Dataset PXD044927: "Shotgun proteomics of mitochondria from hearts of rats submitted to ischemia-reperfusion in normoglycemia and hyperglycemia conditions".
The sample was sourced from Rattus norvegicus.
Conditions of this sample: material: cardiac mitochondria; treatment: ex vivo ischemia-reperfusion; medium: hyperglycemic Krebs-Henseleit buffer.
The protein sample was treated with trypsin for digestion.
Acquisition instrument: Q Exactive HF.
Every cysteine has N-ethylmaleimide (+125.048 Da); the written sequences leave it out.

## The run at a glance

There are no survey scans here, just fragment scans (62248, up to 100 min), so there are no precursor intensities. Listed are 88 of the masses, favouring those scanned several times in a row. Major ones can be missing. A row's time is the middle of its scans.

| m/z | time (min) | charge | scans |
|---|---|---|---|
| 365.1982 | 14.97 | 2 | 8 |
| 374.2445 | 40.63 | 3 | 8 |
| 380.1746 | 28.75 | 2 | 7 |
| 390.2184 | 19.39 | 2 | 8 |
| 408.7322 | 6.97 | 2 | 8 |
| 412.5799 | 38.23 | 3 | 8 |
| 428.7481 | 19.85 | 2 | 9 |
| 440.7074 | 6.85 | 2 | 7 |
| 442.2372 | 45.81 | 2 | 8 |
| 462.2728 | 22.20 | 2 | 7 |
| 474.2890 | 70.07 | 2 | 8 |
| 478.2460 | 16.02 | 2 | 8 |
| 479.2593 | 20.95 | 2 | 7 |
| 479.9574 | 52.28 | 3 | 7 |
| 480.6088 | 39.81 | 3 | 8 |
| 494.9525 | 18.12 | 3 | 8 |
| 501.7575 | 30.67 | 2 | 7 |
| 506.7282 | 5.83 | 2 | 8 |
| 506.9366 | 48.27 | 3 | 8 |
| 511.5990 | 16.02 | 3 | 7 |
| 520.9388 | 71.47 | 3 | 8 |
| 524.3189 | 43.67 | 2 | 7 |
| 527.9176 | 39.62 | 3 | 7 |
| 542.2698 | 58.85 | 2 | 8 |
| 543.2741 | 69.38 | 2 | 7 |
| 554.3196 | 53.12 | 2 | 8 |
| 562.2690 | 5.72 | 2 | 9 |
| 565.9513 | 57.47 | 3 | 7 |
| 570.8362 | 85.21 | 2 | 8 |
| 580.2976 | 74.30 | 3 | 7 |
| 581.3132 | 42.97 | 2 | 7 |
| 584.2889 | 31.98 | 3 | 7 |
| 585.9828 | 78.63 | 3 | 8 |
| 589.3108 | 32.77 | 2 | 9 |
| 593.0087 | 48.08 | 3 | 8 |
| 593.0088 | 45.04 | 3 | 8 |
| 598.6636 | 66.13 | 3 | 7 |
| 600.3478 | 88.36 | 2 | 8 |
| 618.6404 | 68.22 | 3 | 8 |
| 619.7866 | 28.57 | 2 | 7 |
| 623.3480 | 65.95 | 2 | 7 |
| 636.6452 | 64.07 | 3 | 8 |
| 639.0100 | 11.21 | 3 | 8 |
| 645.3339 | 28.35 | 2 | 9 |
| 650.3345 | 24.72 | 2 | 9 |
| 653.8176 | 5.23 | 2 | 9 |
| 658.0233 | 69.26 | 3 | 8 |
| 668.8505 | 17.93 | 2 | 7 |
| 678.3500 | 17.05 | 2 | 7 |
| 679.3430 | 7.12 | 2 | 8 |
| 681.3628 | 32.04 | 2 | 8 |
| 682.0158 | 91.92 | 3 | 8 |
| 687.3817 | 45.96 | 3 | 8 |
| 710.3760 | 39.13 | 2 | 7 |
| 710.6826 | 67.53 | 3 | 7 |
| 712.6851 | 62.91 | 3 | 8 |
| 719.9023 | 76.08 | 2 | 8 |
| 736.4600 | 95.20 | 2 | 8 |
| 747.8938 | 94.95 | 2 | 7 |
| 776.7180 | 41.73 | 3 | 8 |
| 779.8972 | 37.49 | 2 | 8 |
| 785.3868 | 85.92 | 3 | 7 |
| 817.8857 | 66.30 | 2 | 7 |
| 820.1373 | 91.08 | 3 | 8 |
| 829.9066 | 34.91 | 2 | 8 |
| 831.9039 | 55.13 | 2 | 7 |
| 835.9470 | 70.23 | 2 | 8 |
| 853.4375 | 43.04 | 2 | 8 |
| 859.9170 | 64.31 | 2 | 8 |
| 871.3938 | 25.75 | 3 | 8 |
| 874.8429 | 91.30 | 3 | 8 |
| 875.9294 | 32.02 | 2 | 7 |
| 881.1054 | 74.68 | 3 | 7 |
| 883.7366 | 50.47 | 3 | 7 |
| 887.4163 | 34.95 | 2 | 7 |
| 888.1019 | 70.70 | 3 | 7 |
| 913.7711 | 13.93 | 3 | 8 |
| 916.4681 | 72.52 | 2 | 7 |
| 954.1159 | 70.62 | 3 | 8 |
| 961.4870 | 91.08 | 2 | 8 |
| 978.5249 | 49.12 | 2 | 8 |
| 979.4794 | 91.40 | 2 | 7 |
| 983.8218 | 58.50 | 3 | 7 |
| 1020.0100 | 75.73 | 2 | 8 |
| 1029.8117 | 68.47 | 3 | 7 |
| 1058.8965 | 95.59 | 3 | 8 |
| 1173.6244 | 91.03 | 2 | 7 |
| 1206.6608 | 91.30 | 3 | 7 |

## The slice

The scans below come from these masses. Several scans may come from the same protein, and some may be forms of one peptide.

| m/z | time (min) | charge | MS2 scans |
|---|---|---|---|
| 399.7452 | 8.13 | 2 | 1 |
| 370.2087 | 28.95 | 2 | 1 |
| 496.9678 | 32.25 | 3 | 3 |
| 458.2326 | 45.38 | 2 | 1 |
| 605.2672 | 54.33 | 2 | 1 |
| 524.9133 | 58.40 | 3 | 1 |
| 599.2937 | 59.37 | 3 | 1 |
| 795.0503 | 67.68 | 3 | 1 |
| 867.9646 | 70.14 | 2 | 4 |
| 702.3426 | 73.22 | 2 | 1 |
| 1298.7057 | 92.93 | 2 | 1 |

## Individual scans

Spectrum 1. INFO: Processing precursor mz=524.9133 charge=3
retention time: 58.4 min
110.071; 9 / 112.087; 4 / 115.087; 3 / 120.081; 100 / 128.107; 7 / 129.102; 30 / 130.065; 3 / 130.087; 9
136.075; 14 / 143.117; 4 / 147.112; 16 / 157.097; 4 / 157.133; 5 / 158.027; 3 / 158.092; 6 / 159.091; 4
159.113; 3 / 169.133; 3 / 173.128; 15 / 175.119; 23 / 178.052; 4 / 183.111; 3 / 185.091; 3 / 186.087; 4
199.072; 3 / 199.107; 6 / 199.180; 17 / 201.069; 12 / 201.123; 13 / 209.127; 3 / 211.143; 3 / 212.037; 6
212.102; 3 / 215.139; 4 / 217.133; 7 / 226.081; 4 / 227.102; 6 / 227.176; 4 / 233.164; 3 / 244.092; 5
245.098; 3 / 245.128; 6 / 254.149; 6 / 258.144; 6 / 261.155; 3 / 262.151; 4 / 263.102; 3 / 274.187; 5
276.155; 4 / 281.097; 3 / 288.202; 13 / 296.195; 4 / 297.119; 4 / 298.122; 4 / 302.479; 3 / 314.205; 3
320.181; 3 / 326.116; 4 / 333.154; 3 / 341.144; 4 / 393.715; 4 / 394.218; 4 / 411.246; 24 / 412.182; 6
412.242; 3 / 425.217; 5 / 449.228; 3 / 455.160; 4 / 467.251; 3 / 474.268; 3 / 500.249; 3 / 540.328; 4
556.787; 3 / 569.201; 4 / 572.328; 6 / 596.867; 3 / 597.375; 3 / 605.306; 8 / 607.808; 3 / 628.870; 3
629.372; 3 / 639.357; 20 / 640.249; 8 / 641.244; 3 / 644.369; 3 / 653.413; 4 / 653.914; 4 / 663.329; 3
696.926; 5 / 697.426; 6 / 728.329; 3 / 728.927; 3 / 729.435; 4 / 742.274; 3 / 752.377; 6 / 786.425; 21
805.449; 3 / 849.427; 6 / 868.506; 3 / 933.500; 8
Fragment annotation: 175.12 = y1; 274.19 = y2; 411.25 = y3; 639.36 = y5; 320.18 = y5²⁺; 786.43 = y6; 393.72 = y6²⁺; 933.50 = y7; 467.25 = y7²⁺; 326.12 = b2; 455.16 = b3; 569.20 = b4; 158.09 = y1-NH3; 394.22 = y3-NH3; 201.07 = a1; 298.12 = a2; 333.15 = internal NAF; 341.14 = internal PEN; 412.18 = internal PENA; 110.07 = imm. H; 112.09 = imm. R-NH3; 120.08 = imm. F
Rank 1: CPENAFFLDHVR (secure)
Protein: Unconventional myosin-Ic (Myo1c, Q63355)

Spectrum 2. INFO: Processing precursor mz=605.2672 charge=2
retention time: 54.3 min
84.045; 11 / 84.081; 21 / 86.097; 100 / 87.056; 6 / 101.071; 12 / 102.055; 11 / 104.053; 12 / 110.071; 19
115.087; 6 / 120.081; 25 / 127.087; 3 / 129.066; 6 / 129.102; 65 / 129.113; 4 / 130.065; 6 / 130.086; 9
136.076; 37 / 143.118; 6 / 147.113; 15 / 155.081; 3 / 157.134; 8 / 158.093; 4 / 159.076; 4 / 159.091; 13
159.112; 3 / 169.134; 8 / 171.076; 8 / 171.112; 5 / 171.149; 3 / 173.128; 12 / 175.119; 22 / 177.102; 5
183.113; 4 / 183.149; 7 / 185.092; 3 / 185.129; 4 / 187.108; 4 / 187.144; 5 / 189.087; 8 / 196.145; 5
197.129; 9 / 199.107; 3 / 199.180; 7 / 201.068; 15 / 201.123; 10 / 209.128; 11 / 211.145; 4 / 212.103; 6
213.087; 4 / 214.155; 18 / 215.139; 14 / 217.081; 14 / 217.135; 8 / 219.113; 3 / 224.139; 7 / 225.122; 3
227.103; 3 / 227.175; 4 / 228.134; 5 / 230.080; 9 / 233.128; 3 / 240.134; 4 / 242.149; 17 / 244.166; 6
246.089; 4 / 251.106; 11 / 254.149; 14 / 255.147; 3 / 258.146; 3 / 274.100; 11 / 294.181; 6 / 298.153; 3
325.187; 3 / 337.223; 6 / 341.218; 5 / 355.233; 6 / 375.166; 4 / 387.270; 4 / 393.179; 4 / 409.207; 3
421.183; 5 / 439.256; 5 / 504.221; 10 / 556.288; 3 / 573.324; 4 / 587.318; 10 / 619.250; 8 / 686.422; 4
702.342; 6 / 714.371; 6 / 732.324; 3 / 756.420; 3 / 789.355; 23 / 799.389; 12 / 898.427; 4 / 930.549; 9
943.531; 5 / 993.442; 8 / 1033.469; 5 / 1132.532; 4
Fragment annotation: 175.12 = y1; 504.22 = y3; 619.25 = y4; 732.32 = y5; 789.36 = y6; 993.44 = y8; 217.08 = b2; 274.10 = b3; 158.09 = y1-NH3; 189.09 = a2; 86.10 = imm. L/I; 120.08 = imm. F; 129.11 = imm. R
Rank 1: TDGFGIDTCR (probable)
Protein: Calpain small subunit 1 (Capns1, Q64537)

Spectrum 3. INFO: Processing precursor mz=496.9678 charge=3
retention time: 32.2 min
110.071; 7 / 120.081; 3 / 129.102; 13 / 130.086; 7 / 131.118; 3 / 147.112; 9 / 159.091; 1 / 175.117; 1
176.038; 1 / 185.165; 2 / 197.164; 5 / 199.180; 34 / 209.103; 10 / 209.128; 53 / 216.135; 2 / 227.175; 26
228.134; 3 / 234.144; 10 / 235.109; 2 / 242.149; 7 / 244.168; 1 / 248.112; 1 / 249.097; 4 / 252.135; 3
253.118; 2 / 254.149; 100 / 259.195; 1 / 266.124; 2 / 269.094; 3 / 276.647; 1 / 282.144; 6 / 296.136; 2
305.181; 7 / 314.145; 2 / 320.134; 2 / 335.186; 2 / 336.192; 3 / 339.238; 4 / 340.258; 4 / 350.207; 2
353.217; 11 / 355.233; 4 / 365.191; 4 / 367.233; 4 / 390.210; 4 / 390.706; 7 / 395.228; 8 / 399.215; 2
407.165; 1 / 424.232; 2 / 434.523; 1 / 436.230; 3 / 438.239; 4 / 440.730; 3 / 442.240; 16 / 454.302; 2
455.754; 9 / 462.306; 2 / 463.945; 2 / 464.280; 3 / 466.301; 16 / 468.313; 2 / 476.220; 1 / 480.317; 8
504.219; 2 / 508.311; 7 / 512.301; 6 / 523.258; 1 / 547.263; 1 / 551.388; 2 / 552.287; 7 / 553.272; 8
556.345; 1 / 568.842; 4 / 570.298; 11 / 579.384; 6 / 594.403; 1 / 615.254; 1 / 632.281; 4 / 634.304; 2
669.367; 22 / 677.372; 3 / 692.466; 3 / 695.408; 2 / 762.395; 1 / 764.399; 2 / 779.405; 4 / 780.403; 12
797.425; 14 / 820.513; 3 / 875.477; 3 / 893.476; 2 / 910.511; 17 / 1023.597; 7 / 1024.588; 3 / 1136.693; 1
Fragment annotation: 147.11 = y1; 553.27 = y5; 780.40 = y7; 390.71 = y7²⁺; 893.48 = y8; 227.18 = b2; 355.23 = b3; 468.31 = b4; 129.10 = y1-H2O; 130.09 = y1-NH3; 159.09 = y3-H2O²⁺; 762.40 = y7-H2O; 875.48 = y8-H2O; 438.24 = y8-H2O²⁺; 579.38 = b5-NH3; 692.47 = b6-NH3; 1136.69 = b10-H2O; 568.84 = b10-H2O²⁺; 199.18 = a2
Rank 1: LLQLKLRASMSTK (favoured)
Protein: MIA SH3 domain ER export factor 3 (Mia3, A0ABK0LMS4), if the peptide is right

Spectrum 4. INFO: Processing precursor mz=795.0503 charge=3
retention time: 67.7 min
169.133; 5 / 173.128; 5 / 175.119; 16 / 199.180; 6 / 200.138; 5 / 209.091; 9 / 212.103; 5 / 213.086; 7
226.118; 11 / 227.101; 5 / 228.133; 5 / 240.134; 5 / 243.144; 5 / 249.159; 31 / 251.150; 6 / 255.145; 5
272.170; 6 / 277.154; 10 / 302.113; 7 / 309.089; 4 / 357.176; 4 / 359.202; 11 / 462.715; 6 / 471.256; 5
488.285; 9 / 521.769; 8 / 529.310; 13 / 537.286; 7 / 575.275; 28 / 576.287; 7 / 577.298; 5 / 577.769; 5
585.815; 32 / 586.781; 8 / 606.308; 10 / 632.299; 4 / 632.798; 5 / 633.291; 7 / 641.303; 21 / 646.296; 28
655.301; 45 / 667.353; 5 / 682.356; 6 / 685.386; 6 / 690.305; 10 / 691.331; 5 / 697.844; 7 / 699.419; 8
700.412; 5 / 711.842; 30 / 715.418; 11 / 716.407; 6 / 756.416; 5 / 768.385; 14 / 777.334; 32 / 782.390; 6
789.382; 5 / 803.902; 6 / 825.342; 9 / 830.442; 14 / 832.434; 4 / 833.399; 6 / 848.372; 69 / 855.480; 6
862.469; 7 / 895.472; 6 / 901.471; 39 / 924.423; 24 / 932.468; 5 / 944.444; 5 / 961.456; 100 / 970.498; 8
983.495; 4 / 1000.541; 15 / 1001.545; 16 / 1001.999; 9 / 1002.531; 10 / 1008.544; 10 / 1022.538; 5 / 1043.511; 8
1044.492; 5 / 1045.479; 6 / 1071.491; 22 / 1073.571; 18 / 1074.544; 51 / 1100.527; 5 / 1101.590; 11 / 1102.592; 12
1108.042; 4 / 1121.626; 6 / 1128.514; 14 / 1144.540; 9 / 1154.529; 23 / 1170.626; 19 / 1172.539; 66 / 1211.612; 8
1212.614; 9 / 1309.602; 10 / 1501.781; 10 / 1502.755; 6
Fragment annotation: 175.12 = y1; 272.17 = y2; 359.20 = y3; 575.28 = y5; 690.31 = y6; 777.33 = y7; 848.37 = y8; 961.46 = y9; 1074.54 = y10; 1211.61 = y11; 606.31 = y11²⁺; 924.42 = b7; 462.72 = b7²⁺; 1071.49 = b8; 1172.54 = b9; 586.78 = b9²⁺; 1309.60 = b10; 655.30 = b10²⁺; 711.84 = b11²⁺; 768.39 = b12²⁺; 803.90 = b13²⁺; 255.15 = y2-NH3; 1154.53 = b9-H2O; 577.77 = b9-H2O²⁺; 646.30 = b10-H2O²⁺; 1144.54 = a9; 789.38 = precursor-NH3³⁺; 251.15 = internal HL; 1212.61 = y11 M+1
Rank 1: CEDRPVVFTHLLASDSESPR (secure)
Protein: UPF0598 protein C8orf82 homolog (Q642A4)
Probable second peptide in the scan: NKLDKYFLEQTVADNLALER, 3+, precursor 794.09. Ions: 243.14 = b2; 471.26 = b4; 488.29 = y4; 901.47 = y8; 1000.54 = y9; 1101.59 = y10

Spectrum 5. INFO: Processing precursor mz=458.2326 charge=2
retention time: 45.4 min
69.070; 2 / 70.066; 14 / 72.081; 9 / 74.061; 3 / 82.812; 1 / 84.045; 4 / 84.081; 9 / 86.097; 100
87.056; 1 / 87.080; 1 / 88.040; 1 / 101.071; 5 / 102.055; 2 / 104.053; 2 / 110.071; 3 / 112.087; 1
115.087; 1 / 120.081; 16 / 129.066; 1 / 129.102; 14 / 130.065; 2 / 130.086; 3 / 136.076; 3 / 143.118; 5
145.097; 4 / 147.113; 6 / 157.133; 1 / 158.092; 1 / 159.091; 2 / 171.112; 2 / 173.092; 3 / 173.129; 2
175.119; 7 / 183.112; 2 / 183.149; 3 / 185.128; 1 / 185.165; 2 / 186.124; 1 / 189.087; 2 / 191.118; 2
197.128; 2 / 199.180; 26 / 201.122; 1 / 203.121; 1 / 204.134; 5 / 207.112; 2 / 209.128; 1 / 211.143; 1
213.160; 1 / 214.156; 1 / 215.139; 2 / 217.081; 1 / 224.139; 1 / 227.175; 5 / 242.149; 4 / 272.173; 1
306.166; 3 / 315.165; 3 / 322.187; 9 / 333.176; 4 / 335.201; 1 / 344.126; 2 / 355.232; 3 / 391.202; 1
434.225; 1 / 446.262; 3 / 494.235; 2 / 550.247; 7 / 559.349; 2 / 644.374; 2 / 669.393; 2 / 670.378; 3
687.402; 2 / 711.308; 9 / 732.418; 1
Fragment annotation: 147.11 = y1; 446.26 = y4; 559.35 = y5; 687.40 = y6; 129.10 = y1-H2O; 130.09 = y1-NH3; 669.39 = y6-H2O; 670.38 = y6-NH3; 335.20 = y6-H2O²⁺; 84.05 = imm. E-H2O; 84.08 = imm. K-NH3; 86.10 = imm. L/I; 101.07 = imm. Q; 102.06 = imm. E
Rank 1: CQLGIEK (favoured)

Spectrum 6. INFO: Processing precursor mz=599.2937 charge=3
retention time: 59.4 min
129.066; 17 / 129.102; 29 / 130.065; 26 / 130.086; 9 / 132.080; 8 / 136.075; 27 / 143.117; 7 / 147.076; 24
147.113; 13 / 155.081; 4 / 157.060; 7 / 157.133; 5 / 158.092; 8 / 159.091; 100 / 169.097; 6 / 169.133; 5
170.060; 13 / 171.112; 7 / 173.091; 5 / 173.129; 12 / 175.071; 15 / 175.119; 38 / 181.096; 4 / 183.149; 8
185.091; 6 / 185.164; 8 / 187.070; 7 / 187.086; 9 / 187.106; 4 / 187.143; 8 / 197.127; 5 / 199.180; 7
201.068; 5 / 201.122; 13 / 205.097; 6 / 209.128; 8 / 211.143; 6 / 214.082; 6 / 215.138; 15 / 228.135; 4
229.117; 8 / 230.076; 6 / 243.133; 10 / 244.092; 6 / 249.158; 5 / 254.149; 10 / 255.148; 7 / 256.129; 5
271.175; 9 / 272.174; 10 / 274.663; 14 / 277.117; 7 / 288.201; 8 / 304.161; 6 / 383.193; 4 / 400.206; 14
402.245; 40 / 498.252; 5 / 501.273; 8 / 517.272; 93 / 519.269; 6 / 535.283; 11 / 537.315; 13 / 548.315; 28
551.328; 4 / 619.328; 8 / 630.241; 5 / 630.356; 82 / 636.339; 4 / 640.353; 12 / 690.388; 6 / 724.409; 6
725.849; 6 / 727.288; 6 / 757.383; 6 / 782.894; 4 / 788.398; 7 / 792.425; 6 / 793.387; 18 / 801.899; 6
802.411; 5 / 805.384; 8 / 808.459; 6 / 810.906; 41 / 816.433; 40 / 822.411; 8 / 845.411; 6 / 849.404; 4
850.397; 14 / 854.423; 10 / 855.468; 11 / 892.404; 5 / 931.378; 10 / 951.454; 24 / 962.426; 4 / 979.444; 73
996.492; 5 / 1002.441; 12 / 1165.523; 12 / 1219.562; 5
Fragment annotation: 175.12 = y1; 288.20 = y2; 402.25 = y3; 517.27 = y4; 630.36 = y5; 816.43 = y6; 725.85 = y11²⁺; 810.91 = y13²⁺; 854.42 = y14²⁺; 175.07 = b2; 501.27 = b5; 793.39 = b7; 850.40 = b8; 979.44 = b9; 1165.52 = b10; 158.09 = y1-NH3; 271.18 = y2-NH3; 400.21 = y6-NH3²⁺; 801.90 = y13-H2O²⁺; 845.41 = y14-H2O²⁺; 157.06 = b2-H2O; 214.08 = b3-H2O; 962.43 = b9-NH3; 147.08 = a2; 822.41 = a8; 951.45 = a9; 143.12 = internal GL-CO; 171.11 = internal GL; 187.07 = internal EG; 201.12 = internal LD-CO; 228.14 = internal NL; 229.12 = internal LD; 230.08 = internal DN; 136.08 = imm. Y; 159.09 = imm. W
Rank 1: SSGLRYEGEWLDNLR selected as M+1 (probable)

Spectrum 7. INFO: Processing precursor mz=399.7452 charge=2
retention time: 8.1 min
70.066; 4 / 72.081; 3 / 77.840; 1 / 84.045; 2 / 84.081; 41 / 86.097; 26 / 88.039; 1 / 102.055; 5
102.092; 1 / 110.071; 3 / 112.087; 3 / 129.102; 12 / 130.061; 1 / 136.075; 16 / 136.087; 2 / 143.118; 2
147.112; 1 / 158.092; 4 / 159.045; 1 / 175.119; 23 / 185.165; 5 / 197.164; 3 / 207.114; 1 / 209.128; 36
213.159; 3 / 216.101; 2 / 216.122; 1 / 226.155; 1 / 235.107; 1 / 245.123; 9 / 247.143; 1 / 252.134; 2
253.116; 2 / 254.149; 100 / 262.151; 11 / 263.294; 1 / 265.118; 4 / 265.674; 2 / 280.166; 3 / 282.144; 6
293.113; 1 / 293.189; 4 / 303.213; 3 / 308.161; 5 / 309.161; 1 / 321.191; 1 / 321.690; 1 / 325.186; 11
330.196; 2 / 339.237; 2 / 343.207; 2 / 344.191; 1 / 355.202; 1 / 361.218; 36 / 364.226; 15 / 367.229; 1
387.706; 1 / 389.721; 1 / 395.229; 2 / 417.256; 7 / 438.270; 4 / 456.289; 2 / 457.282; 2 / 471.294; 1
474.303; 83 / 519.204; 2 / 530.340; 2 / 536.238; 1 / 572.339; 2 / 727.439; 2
Fragment annotation: 175.12 = y1; 262.15 = y2; 361.22 = y3; 474.30 = y4; 325.19 = b3; 438.27 = b4; 158.09 = y1-NH3; 245.12 = y2-NH3; 343.21 = y3-H2O; 344.19 = y3-NH3; 456.29 = y4-H2O; 308.16 = b3-NH3; 185.17 = internal VL-CO; 213.16 = internal VL; 70.07 = imm. P; 72.08 = imm. V; 84.05 = imm. Q-NH3; 86.10 = imm. L/I; 112.09 = imm. R-NH3
Rank 1: QPVLVSR (probable)
Protein: C-1-tetrahydrofolate synthase, cytoplasmic (Mthfd1, A0A8I5ZJK8)

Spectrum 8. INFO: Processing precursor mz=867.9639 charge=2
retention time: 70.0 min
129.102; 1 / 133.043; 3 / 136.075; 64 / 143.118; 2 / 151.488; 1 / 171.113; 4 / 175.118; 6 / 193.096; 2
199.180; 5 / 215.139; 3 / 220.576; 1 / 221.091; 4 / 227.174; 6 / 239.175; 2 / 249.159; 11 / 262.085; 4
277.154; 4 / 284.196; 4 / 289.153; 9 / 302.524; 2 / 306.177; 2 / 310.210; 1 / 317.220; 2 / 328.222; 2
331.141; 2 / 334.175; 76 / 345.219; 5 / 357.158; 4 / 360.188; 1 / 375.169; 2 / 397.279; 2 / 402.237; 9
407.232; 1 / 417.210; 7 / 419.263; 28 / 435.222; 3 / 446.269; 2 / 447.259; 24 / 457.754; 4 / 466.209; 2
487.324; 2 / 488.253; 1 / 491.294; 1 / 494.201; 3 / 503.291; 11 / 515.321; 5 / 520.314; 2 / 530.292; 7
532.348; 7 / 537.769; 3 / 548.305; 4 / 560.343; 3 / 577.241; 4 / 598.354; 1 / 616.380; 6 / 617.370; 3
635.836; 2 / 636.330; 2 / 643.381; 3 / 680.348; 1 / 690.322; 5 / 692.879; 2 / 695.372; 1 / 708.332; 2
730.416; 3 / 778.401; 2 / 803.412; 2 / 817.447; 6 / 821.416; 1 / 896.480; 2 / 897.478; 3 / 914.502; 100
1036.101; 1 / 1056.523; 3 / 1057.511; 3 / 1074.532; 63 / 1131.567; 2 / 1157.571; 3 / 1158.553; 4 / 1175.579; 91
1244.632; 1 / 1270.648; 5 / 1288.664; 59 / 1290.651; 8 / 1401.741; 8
Fragment annotation: none
Rank 1: unknown

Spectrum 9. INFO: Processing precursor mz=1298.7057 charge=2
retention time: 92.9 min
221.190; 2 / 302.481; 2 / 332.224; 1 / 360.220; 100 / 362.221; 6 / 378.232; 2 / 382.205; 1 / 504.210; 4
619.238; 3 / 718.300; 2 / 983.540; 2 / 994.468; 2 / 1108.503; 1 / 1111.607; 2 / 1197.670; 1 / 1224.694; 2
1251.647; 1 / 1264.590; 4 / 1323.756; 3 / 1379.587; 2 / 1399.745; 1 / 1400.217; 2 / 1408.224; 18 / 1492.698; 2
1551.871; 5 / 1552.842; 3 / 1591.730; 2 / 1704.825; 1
Fragment annotation: none
Rank 1: unidentified

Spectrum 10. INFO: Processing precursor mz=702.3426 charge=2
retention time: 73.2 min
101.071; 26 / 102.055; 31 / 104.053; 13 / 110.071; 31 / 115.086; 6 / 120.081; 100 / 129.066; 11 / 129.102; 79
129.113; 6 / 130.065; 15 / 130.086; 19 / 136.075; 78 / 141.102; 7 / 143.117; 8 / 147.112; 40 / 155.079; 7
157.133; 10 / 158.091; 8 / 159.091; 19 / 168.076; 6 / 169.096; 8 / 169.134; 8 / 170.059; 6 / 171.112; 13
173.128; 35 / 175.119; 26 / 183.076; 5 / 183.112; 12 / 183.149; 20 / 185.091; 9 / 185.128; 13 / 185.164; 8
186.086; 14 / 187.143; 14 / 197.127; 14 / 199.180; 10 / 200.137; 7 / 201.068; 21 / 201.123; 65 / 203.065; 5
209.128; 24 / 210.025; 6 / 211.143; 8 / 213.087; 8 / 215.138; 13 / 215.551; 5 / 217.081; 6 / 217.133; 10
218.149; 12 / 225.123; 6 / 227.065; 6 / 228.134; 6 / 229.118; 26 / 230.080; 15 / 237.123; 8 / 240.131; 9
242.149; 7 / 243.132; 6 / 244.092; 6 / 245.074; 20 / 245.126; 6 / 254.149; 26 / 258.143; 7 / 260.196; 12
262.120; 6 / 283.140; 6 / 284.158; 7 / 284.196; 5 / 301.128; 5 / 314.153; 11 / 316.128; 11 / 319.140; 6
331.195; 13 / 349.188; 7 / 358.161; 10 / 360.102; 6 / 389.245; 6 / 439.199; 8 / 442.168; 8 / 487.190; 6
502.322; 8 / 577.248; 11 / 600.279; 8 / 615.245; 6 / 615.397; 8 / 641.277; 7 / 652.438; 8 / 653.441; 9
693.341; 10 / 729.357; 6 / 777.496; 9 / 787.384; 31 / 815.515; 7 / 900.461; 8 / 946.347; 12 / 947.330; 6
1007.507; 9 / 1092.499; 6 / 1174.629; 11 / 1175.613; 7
Fragment annotation: 147.11 = y1; 218.15 = y2; 349.19 = y3; 577.25 = y4; 787.38 = y6; 900.46 = y7; 186.09 = b2; 129.10 = y1-H2O; 130.09 = y1-NH3; 200.14 = y2-H2O; 201.12 = y2-NH3; 168.08 = b2-H2O; 316.13 = b3-NH3; 487.19 = b5-NH3; 600.28 = b6-NH3; 101.07 = a1; 158.09 = a2; 693.34 = precursor-H2O²⁺; 319.14 = internal FGN; 439.20 = internal PIC; 641.28 = internal PICMA; 104.05 = imm. M; 120.08 = imm. F
Rank 1: QGFGNLPICMAK (secure)
Protein: C-1-tetrahydrofolate synthase, cytoplasmic (Mthfd1, A0A8I5ZJK8)

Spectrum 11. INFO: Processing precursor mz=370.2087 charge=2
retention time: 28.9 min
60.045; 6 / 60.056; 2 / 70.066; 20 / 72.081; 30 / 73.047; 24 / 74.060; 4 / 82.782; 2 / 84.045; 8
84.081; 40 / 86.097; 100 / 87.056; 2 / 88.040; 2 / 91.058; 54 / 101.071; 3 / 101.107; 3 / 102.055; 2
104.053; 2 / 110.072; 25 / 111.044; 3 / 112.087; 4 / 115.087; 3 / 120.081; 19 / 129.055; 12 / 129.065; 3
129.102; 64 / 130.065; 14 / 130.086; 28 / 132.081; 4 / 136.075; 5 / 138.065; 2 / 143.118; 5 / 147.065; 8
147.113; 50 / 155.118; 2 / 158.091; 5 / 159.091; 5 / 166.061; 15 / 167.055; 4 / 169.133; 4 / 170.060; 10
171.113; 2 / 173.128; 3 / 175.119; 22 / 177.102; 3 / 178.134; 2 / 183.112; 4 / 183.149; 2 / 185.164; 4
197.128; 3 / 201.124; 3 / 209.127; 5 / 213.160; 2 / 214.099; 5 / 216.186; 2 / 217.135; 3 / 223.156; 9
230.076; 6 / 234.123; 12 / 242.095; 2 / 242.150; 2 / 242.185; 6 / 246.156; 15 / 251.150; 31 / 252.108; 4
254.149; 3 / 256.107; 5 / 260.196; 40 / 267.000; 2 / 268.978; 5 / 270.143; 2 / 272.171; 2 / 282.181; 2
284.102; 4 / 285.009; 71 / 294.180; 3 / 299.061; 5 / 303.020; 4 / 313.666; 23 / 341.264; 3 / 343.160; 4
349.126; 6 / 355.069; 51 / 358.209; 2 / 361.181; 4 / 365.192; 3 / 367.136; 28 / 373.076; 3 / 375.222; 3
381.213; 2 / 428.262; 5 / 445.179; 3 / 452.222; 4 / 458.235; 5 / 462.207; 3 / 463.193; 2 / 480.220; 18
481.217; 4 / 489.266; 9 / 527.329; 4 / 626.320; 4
Fragment annotation: none
Rank 1: no confident match

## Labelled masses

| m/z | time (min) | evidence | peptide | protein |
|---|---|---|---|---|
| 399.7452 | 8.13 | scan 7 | QPVLVSR | Mthfd1 |
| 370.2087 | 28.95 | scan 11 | unknown | - |
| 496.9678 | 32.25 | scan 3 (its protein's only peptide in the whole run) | LLQLKLRASMSTK (uncertain) | Mia3, if the peptide is right (rests on one peptide) |
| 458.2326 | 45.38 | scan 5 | CQLGIEK (uncertain) | - |
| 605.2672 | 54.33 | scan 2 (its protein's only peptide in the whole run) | TDGFGIDTCR | Capns1 (rests on one peptide) |
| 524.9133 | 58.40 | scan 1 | CPENAFFLDHVR | Myo1c |
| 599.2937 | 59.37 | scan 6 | SSGLRYEGEWLDNLR selected as M+1 | - |
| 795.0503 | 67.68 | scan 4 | CEDRPVVFTHLLASDSESPR | UPF0598 protein C8orf82 homolog (Q642A4) |
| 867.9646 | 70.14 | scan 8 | unknown | - |
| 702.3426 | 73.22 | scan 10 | QGFGNLPICMAK | Mthfd1 |
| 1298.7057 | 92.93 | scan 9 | unknown | - |

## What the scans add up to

- Scans 7 and 10: 2 peptides of C-1-tetrahydrofolate synthase, cytoplasmic (Mthfd1, A0A8I5ZJK8). These scans cover residues 14-20 and 861-872 of its 941 residues.